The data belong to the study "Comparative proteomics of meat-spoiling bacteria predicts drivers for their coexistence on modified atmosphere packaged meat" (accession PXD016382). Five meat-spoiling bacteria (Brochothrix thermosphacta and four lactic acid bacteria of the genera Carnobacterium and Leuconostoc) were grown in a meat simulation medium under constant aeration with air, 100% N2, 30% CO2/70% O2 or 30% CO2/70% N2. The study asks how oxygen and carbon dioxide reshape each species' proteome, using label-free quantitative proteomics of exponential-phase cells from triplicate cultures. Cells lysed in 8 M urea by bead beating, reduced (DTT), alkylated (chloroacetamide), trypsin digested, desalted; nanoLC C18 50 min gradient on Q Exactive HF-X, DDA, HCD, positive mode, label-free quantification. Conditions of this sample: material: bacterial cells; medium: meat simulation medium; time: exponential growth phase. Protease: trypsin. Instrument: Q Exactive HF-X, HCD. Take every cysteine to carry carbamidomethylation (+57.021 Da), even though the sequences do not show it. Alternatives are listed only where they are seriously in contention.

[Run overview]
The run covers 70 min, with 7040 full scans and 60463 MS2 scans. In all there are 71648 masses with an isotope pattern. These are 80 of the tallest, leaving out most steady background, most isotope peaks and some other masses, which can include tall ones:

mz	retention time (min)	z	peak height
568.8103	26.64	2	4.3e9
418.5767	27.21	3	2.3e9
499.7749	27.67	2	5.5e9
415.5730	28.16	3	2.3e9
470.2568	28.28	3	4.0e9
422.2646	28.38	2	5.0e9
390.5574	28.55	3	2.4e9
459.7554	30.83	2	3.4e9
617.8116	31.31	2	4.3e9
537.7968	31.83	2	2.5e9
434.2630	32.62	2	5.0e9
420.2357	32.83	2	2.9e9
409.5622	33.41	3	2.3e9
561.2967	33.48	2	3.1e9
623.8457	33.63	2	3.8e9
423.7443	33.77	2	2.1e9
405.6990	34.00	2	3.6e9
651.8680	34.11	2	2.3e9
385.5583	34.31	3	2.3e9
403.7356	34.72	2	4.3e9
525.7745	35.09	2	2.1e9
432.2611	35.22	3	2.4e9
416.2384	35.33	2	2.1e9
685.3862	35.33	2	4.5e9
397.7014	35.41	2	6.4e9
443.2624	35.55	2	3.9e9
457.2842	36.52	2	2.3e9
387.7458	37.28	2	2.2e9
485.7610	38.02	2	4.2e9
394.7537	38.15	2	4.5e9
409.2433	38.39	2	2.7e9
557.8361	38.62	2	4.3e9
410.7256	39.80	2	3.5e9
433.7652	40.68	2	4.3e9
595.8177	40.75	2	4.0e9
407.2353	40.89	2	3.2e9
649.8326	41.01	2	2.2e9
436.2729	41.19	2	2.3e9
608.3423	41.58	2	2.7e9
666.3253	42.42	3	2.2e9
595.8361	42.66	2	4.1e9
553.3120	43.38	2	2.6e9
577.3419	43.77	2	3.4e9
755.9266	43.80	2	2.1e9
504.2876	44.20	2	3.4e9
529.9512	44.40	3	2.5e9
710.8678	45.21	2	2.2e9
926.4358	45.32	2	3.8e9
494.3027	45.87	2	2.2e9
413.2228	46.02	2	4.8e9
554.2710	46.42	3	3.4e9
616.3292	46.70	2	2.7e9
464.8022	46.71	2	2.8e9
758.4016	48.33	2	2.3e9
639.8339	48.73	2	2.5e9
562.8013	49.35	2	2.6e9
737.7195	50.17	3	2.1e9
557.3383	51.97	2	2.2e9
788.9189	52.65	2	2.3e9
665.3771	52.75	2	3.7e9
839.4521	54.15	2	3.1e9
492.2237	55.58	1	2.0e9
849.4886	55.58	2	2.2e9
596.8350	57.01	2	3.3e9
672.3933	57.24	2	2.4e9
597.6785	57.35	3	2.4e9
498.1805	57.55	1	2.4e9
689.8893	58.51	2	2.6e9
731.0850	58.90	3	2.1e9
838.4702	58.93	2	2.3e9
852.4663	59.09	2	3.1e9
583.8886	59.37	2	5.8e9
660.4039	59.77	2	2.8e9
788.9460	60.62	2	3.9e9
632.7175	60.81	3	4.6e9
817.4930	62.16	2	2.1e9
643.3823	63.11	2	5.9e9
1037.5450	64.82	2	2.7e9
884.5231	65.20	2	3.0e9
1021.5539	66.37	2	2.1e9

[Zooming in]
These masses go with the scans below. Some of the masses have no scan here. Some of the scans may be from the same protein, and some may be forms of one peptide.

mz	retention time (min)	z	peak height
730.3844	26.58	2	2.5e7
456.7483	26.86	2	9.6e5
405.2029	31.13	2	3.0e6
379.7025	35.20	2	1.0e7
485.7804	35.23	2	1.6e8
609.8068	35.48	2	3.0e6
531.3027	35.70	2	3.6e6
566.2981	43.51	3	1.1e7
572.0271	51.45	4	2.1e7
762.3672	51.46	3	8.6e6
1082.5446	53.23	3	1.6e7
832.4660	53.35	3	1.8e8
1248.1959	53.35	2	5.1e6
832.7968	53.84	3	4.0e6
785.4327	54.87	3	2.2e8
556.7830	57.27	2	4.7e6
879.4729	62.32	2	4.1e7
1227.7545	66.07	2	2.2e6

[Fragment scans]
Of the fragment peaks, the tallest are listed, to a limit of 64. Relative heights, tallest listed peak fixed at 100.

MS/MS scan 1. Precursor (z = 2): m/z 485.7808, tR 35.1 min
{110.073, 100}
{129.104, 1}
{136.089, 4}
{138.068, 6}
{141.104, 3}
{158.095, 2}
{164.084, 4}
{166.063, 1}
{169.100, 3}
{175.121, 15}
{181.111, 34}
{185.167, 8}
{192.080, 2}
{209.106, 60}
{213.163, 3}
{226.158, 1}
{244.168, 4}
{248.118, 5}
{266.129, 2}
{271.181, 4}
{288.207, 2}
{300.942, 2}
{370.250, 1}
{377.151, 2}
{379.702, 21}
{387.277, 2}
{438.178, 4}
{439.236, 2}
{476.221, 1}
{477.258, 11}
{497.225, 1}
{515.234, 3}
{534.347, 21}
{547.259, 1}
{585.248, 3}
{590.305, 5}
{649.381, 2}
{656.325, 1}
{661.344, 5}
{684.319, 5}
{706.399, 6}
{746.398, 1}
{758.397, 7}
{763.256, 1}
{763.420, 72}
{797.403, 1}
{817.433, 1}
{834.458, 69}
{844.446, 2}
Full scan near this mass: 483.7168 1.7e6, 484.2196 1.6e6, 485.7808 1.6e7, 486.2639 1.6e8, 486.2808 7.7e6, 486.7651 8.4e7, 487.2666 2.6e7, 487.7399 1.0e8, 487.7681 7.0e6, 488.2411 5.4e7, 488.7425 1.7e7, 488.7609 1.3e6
Peak annotations: 379.702 -> y8++ | 185.167 -> a2+ | 758.397 -> y8+ | 661.344 -> y7+ | 590.305 -> y6+ | 244.168 -> y2+ | 213.163 -> b2+ | 129.104 -> y1-H2O+ | 226.158 -> y2-H2O+
Best hit: LVPAGTGMPK
Match probability: 0.90
Probably mixed in: HAGGDFVLR/2 at m/z 486.26, with 175.121 -> y1+ | 209.106 -> b2+ | 266.129 -> b3+ | 288.207 -> y2+ | 387.277 -> y3+ | 438.178 -> b5+ | 534.347 -> y4+ | 585.248 -> b6+ | 684.319 -> b7+ | 706.399 -> y6+ | 763.420 -> y7+ | 797.403 -> b8+ | 834.458 -> y8+

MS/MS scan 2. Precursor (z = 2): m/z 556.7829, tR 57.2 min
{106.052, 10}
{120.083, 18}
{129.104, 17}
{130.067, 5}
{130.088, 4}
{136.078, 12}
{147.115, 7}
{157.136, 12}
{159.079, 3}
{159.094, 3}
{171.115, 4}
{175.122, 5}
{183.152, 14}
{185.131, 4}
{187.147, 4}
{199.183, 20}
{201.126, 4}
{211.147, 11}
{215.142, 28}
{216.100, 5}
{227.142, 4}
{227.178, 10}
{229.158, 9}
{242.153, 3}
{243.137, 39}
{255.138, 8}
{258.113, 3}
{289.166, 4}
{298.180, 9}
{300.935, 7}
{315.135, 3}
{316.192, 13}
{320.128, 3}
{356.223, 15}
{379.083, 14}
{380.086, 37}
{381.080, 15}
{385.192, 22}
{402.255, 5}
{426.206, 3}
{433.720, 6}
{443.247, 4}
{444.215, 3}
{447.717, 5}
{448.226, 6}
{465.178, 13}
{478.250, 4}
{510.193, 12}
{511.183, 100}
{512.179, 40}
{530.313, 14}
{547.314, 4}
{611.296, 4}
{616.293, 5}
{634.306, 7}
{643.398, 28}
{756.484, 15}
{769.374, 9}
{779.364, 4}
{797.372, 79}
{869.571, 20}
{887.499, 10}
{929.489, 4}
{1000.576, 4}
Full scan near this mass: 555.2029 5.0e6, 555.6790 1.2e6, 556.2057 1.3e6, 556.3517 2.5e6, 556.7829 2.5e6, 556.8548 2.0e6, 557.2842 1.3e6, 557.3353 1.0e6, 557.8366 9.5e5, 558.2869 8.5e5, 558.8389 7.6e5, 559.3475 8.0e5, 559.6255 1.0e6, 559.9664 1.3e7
Peak annotations: 797.372 -> b6+ | 120.083 -> F immonium | 316.192 -> y3+ | 136.078 -> Y immonium | 106.052 -> y1+ | 298.180 -> y3-H2O+ | 769.374 -> a6+ | 634.306 -> b5+ | 448.226 -> b4+ | 447.717 -> b7++ | 616.293 -> b5-H2O+ | 216.100 -> b4-NH3++ | 201.126 -> y2-H2O+ | 478.250 -> internal KWY | 779.364 -> b6-H2O+ | 159.094 -> W immonium | 320.128 -> b3+
Best hit: DGFKWYPLS
Match probability: 0.99
Probably mixed in: LELLLQLNR/2 at m/z 556.35, with 175.122 -> y1+ | 243.137 -> b2+ | 289.166 -> y2+ | 356.223 -> b3+ | 402.255 -> y3+ | 530.313 -> y4+ | 643.398 -> y5+ | 756.484 -> y6+ | 869.571 -> y7+

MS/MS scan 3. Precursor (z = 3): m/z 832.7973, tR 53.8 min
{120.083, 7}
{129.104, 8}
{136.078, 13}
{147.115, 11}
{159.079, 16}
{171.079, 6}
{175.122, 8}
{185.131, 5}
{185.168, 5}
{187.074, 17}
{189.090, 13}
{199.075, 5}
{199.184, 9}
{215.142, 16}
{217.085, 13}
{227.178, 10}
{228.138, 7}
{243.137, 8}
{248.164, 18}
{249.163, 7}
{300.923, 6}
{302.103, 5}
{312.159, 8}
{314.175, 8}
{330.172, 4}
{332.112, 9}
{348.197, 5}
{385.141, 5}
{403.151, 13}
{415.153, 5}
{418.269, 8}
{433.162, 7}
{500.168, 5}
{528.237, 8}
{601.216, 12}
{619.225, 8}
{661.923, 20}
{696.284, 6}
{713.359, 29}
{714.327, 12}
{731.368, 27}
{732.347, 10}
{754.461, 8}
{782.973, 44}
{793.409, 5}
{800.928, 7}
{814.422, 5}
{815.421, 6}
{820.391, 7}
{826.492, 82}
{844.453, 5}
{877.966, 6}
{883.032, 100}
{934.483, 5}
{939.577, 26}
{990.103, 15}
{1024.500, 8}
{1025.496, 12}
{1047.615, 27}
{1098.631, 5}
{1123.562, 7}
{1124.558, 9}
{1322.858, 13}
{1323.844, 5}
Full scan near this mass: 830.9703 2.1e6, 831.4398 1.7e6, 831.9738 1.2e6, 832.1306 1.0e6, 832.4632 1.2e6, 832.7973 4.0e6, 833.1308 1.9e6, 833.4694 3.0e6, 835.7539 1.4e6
Peak annotations: 883.032 -> y18++ | 826.492 -> y17++ | 782.973 -> y16++ | 1047.615 -> y21++ | 939.577 -> y19++ | 661.923 -> y13++ | 248.164 -> y2+ | 187.074 -> b2+ | 159.079 -> a2+ | 215.142 -> internal TI | 990.103 -> y20++ | 189.090 -> internal N(+0.98)T-CO | 403.151 -> b4+ | 217.085 -> internal N(+0.98)T | 601.216 -> b6-H2O+ | 147.115 -> y1+ | 227.178 -> internal IL | 199.184 -> internal IL-CO | 332.112 -> internal N(+0.98)TD | 754.461 -> y15++ | 312.159 -> internal DTI-H2O | 619.225 -> b6+ | 129.104 -> y1-H2O+ | 418.269 -> y4+ | 820.391 -> b17-NH3++ | 433.162 -> internal N(+0.98)TDT | 302.103 -> b3+ | 385.141 -> b4-H2O+ | 199.075 -> internal N(+0.98)T-H2O | 500.168 -> b5-H2O+ | 330.172 -> internal DTI
Best hit: DAN(+0.98)TDTILSGGQPATGRPVLLGITK
Match probability: 0.95

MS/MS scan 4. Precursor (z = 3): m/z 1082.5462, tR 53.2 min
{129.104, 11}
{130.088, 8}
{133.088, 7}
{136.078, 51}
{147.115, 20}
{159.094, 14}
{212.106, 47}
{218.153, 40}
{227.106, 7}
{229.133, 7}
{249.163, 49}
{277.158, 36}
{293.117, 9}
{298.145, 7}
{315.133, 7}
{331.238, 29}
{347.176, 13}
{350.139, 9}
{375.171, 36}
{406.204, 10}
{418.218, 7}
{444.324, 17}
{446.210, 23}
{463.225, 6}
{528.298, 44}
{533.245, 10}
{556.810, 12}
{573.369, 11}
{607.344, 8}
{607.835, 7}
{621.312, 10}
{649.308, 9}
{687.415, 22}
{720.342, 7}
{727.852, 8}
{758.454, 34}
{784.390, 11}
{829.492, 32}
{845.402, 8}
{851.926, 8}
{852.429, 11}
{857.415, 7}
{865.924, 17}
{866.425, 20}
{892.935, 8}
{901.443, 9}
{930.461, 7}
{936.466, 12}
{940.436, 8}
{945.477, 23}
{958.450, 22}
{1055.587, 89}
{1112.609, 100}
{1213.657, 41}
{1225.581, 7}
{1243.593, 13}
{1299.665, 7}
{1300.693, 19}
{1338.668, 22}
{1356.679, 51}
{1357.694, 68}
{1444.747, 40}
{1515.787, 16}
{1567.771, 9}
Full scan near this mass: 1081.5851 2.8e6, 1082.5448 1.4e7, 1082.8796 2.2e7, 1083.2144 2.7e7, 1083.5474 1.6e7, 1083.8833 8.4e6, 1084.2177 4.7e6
Peak annotations: 1112.609 -> y11+ | 1055.587 -> y10+ | 1357.694 -> b12+ isotope | 1356.679 -> b12+ | 136.078 -> Y immonium | 249.163 -> a2+ | 212.106 -> internal PN | 528.298 -> y10++ | 1213.657 -> y12+ | 1444.747 -> y15+ | 218.153 -> y2+ | 277.158 -> b2+ | 375.171 -> internal PNY | 758.454 -> y7+ | 829.492 -> y8+ | 331.238 -> y3+ | 446.210 -> internal PNYA | 945.477 -> y19++ | 958.450 -> b8+ | 1338.668 -> b12-H2O+ | 687.415 -> y6+ | 147.115 -> y1+ | 866.425 -> b15++ isotope | 1300.693 -> y13+ | 865.924 -> b15++ | 444.324 -> y4+ | 1515.787 -> y16+ | 159.094 -> W immonium | 1243.593 -> b11+ | 556.810 -> y11++ | 936.466 -> y19-H2O++ | 784.390 -> b14++ | 129.104 -> y1-H2O+ | 573.369 -> y5+ | 621.312 -> a5+ | 406.204 -> b3+ | 533.245 -> internal PNYAS | 350.139 -> internal YEG | 293.117 -> internal YE | 1567.771 -> b14+ | 649.308 -> b5+ | 901.443 -> b16++ | 130.088 -> y1-NH3+ | 940.436 -> b8-H2O+ | 892.935 -> b16-NH3++ | 315.133 -> internal ANE | 930.461 -> a8+ | 227.106 -> internal PE | 857.415 -> b15-NH3++ | 298.145 -> internal PEA | 720.342 -> b6+ | 1225.581 -> b11-H2O+ | 463.225 -> b4+
Best hit: IYEGWATHPTSLPNYASGSTGPEAANELLAK
Match probability: 0.99

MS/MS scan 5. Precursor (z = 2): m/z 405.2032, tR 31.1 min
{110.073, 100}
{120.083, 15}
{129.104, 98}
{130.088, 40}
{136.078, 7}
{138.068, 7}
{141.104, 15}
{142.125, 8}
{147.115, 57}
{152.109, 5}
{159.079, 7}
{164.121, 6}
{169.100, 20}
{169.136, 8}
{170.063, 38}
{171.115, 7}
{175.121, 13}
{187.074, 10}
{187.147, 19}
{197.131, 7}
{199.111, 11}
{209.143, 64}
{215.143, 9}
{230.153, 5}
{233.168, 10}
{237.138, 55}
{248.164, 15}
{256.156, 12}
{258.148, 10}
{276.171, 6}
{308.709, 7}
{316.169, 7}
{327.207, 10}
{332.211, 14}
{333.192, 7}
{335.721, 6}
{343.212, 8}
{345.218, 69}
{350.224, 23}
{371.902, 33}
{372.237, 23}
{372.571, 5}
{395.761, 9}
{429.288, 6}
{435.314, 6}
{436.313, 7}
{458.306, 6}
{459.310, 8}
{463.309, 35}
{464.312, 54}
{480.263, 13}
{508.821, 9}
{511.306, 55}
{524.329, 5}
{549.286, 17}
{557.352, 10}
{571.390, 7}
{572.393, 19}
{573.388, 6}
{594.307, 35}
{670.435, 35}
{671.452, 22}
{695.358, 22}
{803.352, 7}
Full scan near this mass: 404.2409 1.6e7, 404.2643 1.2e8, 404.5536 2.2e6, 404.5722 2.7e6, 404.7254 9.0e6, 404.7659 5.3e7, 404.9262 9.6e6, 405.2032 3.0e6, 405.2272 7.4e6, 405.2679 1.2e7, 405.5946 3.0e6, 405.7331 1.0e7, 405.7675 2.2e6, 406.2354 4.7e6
Peak annotations: 594.307 -> y5+ | 480.263 -> y4+ | 175.121 -> y1+ | 136.078 -> Y immonium
Best hit: TNNAYAR
Match probability: 0.35
Runners-up: something else (prob. 0.65)

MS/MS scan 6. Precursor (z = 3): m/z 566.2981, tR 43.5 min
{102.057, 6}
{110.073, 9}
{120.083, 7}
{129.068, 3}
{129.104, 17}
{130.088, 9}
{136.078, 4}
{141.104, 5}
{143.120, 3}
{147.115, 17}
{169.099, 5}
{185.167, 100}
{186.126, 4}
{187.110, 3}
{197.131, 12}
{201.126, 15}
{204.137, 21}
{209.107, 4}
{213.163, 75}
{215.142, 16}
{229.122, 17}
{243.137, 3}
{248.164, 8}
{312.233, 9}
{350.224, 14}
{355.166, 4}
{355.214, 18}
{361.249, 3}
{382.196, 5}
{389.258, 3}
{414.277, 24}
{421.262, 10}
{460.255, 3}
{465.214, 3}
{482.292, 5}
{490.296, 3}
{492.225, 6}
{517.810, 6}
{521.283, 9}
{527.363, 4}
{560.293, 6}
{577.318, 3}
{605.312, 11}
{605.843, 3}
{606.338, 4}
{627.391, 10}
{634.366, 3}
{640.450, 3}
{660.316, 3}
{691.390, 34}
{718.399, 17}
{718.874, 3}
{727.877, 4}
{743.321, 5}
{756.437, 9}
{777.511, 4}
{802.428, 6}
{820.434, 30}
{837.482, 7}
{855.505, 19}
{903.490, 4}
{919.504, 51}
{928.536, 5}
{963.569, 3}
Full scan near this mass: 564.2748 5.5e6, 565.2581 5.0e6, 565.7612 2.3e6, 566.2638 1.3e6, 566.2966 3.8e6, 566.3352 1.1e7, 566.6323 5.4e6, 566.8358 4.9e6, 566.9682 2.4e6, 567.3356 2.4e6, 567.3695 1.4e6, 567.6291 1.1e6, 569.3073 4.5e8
Peak annotations: 147.115 -> y1+ | 129.104 -> y1-H2O+ | 215.142 -> a2+ | 130.088 -> y1-NH3+ | 110.073 -> H immonium | 248.164 -> y2+ | 837.482 -> y7+ | 120.083 -> F immonium | 560.293 -> p-H2O+++ | 102.057 -> a1+ | 743.321 -> b6-H2O+ | 727.877 -> y12++ | 243.137 -> b2+ | 718.874 -> y12-H2O++ | 605.843 -> y10++ | 490.296 -> y4+ | 361.249 -> y3+ | 465.214 -> b8-H2O++
Best hit: EIEDHHVSFIEITK
Match probability: 0.99

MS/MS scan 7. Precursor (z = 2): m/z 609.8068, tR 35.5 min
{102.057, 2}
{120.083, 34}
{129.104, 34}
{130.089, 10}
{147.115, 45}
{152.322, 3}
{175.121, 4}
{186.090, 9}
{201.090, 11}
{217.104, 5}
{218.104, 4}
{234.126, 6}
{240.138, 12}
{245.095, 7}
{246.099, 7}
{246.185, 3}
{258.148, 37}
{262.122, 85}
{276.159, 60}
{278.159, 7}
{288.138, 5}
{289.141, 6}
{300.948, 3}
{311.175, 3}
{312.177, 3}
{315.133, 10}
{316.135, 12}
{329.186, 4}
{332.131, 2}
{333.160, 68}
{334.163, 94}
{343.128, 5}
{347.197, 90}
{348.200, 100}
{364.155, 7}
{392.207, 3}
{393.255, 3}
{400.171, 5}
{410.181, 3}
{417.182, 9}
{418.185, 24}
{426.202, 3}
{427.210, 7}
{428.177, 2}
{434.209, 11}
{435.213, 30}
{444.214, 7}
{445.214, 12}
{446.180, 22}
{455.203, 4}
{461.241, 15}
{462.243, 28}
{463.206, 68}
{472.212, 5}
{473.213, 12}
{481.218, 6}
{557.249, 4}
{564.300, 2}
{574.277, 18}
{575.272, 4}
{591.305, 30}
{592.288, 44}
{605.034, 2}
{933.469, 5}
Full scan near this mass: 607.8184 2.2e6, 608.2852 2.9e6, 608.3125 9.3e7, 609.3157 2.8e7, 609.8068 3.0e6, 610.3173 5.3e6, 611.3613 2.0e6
Peak annotations: 347.197 -> y3+ | 276.159 -> y2+ | 147.115 -> y1+ | 258.148 -> a3+ | 130.089 -> y1-NH3+ | 933.469 -> y8+ | 329.186 -> y3-H2O+
Best hit: DGLSQEELAEK
Match probability: 0.90

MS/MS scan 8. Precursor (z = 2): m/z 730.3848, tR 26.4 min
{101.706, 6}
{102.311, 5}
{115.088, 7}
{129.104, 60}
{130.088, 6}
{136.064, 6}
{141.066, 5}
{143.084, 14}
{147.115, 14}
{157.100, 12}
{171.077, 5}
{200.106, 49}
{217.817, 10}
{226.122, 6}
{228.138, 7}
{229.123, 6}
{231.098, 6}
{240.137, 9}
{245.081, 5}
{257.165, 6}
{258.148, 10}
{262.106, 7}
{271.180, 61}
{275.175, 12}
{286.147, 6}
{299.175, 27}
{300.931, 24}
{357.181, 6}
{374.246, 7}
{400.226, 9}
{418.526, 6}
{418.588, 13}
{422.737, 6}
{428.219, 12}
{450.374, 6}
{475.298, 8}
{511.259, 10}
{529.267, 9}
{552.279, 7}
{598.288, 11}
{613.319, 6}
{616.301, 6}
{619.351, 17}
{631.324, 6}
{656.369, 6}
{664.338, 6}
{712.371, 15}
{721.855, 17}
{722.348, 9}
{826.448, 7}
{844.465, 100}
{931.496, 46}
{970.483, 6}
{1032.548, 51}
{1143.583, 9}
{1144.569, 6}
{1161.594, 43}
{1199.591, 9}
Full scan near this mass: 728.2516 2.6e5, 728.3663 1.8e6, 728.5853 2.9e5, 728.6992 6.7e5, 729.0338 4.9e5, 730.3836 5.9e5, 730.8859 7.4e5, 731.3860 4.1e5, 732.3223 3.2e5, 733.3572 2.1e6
Peak annotations: 844.465 -> y8+ | 271.180 -> a4+ | 129.104 -> y1-H2O+ | 1032.548 -> y10+ | 200.106 -> b3+ | 931.496 -> y9+ | 1161.594 -> y11+ | 299.175 -> b4+ | 619.351 -> y6+ | 147.115 -> y1+ | 143.084 -> b2+ | 157.100 -> internal GV | 428.219 -> b5+ | 275.175 -> y2+ | 598.288 -> b7-H2O+ | 258.148 -> y2-NH3+ | 511.259 -> b6-H2O+ | 1143.583 -> y11-H2O+ | 529.267 -> b6+ | 400.226 -> a5+ | 475.298 -> y4+ | 826.448 -> y8-H2O+ | 115.088 -> a2+ | 374.246 -> y3+ | 228.138 -> internal VQ | 229.123 -> internal VE | 357.181 -> internal AGVE | 257.165 -> y2-H2O+ | 616.301 -> b7+ | 130.088 -> y1-NH3+ | 1144.569 -> y11-NH3+ | 422.737 -> y8++ | 226.122 -> internal PQ
Best hit: AAGVETSPQGSTVQK
Match probability: 0.99

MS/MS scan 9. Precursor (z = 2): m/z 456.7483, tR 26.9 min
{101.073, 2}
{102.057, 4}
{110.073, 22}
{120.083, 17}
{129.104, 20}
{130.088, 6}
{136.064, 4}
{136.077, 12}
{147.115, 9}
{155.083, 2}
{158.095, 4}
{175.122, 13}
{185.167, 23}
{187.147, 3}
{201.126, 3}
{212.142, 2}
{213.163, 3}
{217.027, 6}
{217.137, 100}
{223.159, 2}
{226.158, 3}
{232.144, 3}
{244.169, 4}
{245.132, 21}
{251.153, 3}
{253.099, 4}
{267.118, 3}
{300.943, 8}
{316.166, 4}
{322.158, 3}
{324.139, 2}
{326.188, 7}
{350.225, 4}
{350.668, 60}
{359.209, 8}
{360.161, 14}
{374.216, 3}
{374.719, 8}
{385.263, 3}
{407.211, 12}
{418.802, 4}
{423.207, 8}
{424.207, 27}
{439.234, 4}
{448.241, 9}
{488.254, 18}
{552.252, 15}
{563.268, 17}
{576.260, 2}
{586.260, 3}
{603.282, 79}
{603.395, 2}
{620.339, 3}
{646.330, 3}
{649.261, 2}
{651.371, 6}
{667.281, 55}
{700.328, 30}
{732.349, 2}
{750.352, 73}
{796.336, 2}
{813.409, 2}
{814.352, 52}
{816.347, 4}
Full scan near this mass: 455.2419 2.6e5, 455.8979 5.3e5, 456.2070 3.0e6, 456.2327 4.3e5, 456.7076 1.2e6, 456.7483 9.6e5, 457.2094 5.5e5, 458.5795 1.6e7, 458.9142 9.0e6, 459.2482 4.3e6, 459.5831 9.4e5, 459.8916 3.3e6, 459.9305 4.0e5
Peak annotations: 350.668 -> y5++ | 700.328 -> y5+ | 185.167 -> a2+ | 110.073 -> H immonium | 563.268 -> y4+ | 175.122 -> y1+ | 407.211 -> y6++ | 448.241 -> y3+ | 158.095 -> y1-NH3+ | 350.225 -> b3+ | 213.163 -> b2+ | 813.409 -> y6+
Best hit: VIHDCLR
Match probability: 0.98

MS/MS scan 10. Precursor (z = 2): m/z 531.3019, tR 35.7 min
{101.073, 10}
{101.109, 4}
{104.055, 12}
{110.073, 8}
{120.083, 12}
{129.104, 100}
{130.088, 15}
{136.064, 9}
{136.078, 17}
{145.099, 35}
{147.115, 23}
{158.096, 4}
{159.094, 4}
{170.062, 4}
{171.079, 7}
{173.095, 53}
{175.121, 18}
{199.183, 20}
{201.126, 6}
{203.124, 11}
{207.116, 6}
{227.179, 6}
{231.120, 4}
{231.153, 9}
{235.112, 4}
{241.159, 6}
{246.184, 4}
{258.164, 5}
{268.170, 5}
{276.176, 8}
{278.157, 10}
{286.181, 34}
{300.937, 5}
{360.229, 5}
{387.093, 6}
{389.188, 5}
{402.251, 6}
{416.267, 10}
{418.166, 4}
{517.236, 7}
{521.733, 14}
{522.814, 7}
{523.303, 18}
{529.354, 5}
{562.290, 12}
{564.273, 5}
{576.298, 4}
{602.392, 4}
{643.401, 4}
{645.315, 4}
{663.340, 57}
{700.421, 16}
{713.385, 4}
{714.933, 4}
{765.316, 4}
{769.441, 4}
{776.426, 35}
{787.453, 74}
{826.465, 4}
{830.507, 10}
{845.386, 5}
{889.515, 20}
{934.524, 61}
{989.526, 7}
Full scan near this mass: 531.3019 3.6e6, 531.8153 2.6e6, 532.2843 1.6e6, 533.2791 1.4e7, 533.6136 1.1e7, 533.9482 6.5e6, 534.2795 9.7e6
Peak annotations: 129.104 -> y1-H2O+ | 663.340 -> y6+ | 173.095 -> b2+ | 145.099 -> a2+ | 776.426 -> y7+ | 286.181 -> b3+ | 147.115 -> y1+ | 889.515 -> y8+ | 130.088 -> y1-NH3+ | 562.290 -> y5+ | 268.170 -> b3-H2O+ | 360.229 -> y3+ | 246.184 -> y2+ | 418.166 -> internal TSDN | 101.109 -> K immonium
Best hit: TALITSDNVK
Match probability: 0.99
Probably mixed in: KFSGNIALGR/2 at m/z 531.82, with 175.121 -> y1+ | 276.176 -> b2+ | 416.267 -> y4+ | 529.354 -> y5+ | 643.401 -> y6+ | 700.421 -> y7+ | 787.453 -> y8+ | 934.524 -> y9+

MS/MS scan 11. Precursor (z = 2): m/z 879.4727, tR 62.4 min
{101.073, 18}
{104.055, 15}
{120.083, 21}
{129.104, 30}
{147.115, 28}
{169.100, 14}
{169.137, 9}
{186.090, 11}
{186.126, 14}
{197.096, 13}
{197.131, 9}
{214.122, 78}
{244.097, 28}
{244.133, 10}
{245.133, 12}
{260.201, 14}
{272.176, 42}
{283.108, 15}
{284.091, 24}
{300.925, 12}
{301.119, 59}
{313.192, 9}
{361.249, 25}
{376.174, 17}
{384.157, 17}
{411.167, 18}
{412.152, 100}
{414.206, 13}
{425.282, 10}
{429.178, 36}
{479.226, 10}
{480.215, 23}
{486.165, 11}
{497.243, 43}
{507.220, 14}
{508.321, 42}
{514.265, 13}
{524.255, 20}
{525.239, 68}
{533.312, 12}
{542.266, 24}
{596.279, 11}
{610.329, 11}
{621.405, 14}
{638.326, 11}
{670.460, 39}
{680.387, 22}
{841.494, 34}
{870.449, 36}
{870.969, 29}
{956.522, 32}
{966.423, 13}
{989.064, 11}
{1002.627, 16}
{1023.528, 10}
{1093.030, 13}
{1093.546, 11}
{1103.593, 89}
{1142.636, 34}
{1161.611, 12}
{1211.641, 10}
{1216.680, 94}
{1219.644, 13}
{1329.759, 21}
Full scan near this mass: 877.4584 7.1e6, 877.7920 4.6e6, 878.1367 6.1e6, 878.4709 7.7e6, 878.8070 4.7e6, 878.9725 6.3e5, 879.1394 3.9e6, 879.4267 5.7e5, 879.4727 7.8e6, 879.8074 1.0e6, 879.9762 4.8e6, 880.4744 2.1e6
Peak annotations: 412.152 -> b4-NH3+ | 1216.680 -> y10+ | 1103.593 -> y9+ | 525.239 -> b5-NH3+ | 301.119 -> b3+ | 508.321 -> y4+ | 429.178 -> b4+ | 841.494 -> y7+ | 956.522 -> y8+ | 129.104 -> y1-H2O+ | 147.115 -> y1+ | 244.097 -> internal DQ | 361.249 -> y3+ | 284.091 -> b3-NH3+ | 542.266 -> b5+ | 1329.759 -> y11+ | 120.083 -> F immonium | 524.255 -> b5-H2O+ | 411.167 -> b4-H2O+ | 101.073 -> a1+ | 283.108 -> b3-H2O+ | 260.201 -> y2+ | 621.405 -> y5+ | 414.206 -> internal GDQI | 638.326 -> b6-NH3+ | 186.090 -> b2+
Best hit: QGDQIIFDGYIFTIK
Match probability: 0.99

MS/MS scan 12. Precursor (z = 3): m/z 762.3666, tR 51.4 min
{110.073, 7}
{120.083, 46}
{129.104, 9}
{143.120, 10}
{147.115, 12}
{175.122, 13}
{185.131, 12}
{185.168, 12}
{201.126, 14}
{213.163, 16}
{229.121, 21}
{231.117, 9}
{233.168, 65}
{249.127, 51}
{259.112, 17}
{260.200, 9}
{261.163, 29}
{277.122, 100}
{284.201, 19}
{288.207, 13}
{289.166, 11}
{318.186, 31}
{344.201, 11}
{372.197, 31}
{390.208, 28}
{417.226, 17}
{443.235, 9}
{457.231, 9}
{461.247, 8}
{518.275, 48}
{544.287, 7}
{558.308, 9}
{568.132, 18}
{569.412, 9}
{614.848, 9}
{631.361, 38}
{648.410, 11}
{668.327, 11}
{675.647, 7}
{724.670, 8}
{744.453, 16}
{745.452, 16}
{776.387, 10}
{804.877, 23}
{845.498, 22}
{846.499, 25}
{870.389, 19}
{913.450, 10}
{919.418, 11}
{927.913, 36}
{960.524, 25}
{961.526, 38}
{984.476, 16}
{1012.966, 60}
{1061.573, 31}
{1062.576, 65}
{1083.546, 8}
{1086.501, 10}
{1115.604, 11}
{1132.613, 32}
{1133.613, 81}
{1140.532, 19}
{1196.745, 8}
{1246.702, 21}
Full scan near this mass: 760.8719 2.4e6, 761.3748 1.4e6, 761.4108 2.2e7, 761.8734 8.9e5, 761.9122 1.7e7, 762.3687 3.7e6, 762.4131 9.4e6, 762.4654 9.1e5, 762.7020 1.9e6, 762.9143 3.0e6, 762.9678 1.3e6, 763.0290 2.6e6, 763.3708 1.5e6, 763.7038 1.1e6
Peak annotations: 233.168 -> a2+ | 1012.966 -> y18++ | 120.083 -> F immonium | 927.913 -> y16++ | 318.186 -> b3+ | 261.163 -> b2+ | 804.877 -> y14++ | 175.122 -> y1+ | 288.207 -> y2+ | 668.327 -> y11++ | 1086.501 -> y19++ | 913.450 -> y7+ | 776.387 -> y6+ | 457.231 -> y7++ | 724.670 -> y19+++ | 675.647 -> y18+++ | 110.073 -> H immonium
Best hit: LFGLDMSGEHDVAHTEEELR
Match probability: 0.99

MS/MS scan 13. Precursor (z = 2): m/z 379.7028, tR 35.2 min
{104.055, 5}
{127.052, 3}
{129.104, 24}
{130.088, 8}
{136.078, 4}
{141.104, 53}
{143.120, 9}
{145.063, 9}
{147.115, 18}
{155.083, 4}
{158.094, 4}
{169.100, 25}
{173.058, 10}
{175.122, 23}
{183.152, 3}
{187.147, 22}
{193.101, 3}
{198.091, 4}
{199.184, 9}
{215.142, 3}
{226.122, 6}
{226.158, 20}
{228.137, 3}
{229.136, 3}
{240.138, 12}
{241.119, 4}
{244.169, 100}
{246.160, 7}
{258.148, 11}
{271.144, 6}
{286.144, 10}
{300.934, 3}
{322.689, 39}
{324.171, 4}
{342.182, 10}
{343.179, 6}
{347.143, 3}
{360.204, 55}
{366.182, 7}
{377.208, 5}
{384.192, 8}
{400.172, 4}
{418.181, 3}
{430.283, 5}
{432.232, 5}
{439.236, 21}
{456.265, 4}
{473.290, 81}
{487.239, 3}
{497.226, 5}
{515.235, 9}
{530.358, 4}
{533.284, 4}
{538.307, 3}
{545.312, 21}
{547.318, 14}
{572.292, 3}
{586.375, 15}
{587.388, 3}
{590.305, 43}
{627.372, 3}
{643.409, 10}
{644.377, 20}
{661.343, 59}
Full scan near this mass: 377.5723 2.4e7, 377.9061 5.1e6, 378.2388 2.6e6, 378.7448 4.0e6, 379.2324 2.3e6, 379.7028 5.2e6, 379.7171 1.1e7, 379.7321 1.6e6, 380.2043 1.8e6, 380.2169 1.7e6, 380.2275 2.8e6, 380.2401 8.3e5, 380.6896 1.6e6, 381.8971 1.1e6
Compared with scan 1, the neutral mass is about 212.16 Da lighter. The two peak together, so the shorter may have broken off the longer in the ion source. Recurring here: that scan's y2+, y6+ and y7+.
Peak annotations: 244.169 -> y2+ | 661.343 -> y7+ | 141.104 -> a2+ | 590.305 -> y6+ | 169.100 -> b2+ | 129.104 -> y1-H2O+ | 226.158 -> y2-H2O+ | 147.115 -> y1+ | 515.235 -> b6+ | 130.088 -> y1-NH3+ | 384.192 -> b5+ | 366.182 -> b5-H2O+ | 226.122 -> b3+ | 497.226 -> b6-H2O+ | 104.055 -> M immonium | 432.232 -> y4+ | 533.284 -> y5+ | 572.292 -> y6-H2O+ | 487.239 -> a6+ | 347.143 -> internal GTGM
Best hit: PAGTGMPK
Match probability: 0.99

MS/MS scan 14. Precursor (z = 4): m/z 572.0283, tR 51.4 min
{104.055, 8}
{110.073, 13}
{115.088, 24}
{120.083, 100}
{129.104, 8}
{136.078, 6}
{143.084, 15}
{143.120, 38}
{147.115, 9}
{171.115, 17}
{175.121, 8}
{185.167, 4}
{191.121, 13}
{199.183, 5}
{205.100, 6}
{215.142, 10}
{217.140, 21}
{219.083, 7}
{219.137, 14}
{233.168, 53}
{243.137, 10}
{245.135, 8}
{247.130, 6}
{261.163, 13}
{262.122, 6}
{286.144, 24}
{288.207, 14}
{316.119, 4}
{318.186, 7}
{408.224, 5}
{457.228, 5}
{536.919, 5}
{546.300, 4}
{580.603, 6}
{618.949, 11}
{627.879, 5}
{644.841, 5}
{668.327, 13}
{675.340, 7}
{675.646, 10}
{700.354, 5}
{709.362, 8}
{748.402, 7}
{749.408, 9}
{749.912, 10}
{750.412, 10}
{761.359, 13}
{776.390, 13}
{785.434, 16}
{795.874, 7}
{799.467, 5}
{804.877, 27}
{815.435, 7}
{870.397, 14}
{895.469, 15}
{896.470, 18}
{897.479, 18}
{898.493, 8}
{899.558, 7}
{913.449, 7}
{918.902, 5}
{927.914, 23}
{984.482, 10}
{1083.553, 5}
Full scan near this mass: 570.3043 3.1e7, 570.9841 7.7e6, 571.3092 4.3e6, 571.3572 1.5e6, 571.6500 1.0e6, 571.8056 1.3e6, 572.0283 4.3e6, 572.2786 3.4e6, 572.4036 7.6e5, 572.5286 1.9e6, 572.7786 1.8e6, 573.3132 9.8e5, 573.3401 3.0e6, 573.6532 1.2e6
Same neutral mass as scan 12, in a different charge state and at about the same time. Shared peaks include that scan's y2+, y6+, y7+, y7++, y11++, y14++, y16++ and y18+++.
Peak annotations: 120.083 -> F immonium | 233.168 -> a2+ | 143.120 -> internal GL-CO | 804.877 -> y14++ | 286.144 -> internal GLD | 927.914 -> y16++ | 171.115 -> internal GL | 288.207 -> y2+ | 870.397 -> b16++ | 261.163 -> b2+ | 110.073 -> H immonium | 776.390 -> y6+ | 668.327 -> y11++ | 761.359 -> y13++ | 618.949 -> y16+++ | 984.482 -> y8+ | 215.142 -> internal EL-CO | 243.137 -> internal EL | 675.646 -> y18+++ | 175.121 -> y1+ | 104.055 -> M immonium | 318.186 -> b3+ | 219.083 -> internal MS | 795.874 -> y14-H2O++ | 675.340 -> y5+ | 913.449 -> y7+ | 580.603 -> b16+++ | 205.100 -> internal FG | 918.902 -> y16-H2O++ | 1083.553 -> y9+ | 536.919 -> y14+++ | 457.228 -> y7++ | 546.300 -> b5+
Best hit: LFGLDMSGEHDVAHTEEELR
Match probability: 0.99

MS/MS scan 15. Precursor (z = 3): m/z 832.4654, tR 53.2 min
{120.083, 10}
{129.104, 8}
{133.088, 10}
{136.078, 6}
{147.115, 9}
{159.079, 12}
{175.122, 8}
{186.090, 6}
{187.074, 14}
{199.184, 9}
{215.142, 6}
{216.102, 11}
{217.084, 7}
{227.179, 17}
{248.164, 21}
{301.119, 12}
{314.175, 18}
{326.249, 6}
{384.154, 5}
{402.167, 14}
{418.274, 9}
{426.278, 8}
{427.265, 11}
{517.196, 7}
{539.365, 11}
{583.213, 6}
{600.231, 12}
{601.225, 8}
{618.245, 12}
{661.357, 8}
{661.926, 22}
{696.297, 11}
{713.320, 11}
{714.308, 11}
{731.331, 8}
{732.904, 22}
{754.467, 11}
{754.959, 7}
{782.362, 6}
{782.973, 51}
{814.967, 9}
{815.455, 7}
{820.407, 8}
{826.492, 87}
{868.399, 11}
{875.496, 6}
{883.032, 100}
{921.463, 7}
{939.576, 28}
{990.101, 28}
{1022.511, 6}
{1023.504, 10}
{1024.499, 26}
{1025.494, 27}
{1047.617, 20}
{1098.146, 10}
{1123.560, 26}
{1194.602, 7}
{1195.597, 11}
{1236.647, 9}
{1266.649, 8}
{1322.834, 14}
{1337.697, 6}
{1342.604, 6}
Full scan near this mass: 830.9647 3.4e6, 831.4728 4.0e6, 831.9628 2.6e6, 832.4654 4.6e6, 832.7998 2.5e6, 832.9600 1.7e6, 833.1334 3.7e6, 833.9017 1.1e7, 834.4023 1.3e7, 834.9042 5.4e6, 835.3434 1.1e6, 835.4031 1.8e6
Compared with scan 3, the neutral mass is about 1.00 Da lighter. The peaks in common include that scan's y13++, y15++, y16++, y17++, y18++, y19++, y20++ and y21++.
Peak annotations: 883.032 -> y18++ | 826.492 -> y17++ | 782.973 -> y16++ | 990.101 -> y20++ | 939.576 -> y19++ | 661.926 -> y13++ | 248.164 -> y2+ | 1047.617 -> y21++ | 227.179 -> internal IL | 1322.834 -> y13+ | 402.167 -> b4+ | 187.074 -> b2+ | 618.245 -> b6+ | 159.079 -> a2+ | 600.231 -> b6-H2O+ | 301.119 -> b3+ | 713.320 -> b7-H2O+ | 216.102 -> internal NT | 714.308 -> b7-NH3+ | 754.467 -> y15++ | 1098.146 -> y22++ | 147.115 -> y1+ | 418.274 -> y4+ | 199.184 -> internal IL-CO | 129.104 -> y1-H2O+ | 731.331 -> b7+ | 217.084 -> internal TD | 517.196 -> b5+ | 186.090 -> internal AN | 326.249 -> internal VLL | 215.142 -> internal TI | 384.154 -> b4-H2O+
Best hit: DANTDTILSGGQPATGRPVLLGITK
Match probability: 0.99

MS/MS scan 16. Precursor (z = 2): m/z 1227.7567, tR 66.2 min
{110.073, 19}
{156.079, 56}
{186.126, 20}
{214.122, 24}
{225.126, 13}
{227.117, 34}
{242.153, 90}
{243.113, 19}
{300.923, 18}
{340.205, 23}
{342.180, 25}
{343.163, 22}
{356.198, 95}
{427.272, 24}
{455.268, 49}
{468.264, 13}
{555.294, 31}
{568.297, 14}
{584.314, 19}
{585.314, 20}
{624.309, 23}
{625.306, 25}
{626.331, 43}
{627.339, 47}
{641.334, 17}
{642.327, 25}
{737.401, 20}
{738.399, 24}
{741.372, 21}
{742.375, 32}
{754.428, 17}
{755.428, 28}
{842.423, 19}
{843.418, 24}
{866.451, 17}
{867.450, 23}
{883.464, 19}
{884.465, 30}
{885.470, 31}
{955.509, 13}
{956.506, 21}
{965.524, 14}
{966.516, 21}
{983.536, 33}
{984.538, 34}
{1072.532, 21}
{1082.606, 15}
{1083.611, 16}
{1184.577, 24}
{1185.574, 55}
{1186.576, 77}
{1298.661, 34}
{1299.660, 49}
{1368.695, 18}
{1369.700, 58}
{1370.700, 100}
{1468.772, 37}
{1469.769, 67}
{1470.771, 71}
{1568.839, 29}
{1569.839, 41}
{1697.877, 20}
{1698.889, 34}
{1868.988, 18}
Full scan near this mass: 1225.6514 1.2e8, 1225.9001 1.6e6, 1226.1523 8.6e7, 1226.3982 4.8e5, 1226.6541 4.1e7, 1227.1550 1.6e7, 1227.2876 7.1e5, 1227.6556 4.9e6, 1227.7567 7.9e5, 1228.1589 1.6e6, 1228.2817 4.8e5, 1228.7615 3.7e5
Peak annotations: no assignments
Best hit: no peptide assigned

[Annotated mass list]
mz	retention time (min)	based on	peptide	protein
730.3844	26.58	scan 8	AAGVETSPQGSTVQK	luxS
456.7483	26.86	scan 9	VIHDCLR	zwf
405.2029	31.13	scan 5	TNNAYAR (only a guess)	purM, if the peptide is right
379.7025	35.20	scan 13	PAGTGMPK	rpoC
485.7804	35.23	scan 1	LVPAGTGMPK	rpoC
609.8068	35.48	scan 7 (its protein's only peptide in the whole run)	DGLSQEELAEK	XRE family transcriptional regulator (A0A1D2L0P0) (rests on one peptide)
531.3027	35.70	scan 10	TALITSDNVK	purM
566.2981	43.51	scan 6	EIEDHHVSFIEITK	yhdP
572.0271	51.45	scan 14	LFGLDMSGEHDVAHTEEELR	yhdP
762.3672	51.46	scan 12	LFGLDMSGEHDVAHTEEELR	yhdP
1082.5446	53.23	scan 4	IYEGWATHPTSLPNYASGSTGPEAANELLAK	zwf
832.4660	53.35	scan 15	DANTDTILSGGQPATGRPVLLGITK	rpoC
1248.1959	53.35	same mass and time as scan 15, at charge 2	DANTDTILSGGQPATGRPVLLGITK	rpoC
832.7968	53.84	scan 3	DAN(+0.98)TDTILSGGQPATGRPVLLGITK	rpoC
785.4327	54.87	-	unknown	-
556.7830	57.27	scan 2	DGFKWYPLS	zwf
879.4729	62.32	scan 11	QGDQIIFDGYIFTIK	yhdP
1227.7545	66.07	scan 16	unknown	-

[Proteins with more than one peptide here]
- Scans 1, 3, 13 and 15: 3 peptides of DNA-directed RNA polymerase subunit beta' (rpoC, A0A1D2KGW4). These scans cover residues 1101-1125 and 1170-1179 of its 1201 residues.
- Scans 2, 4 and 9: 3 peptides of Glucose-6-phosphate 1-dehydrogenase (zwf, A0A1D2LZM3). These scans cover residues 422-428 and 450-489 of its 489 residues.
- Scans 6, 11, 12 and 14: 3 peptides of Putative magnesium efflux pump (yhdP, A0A2X0RRQ0). These scans cover residues 165-184 and 400-428 of its 440 residues.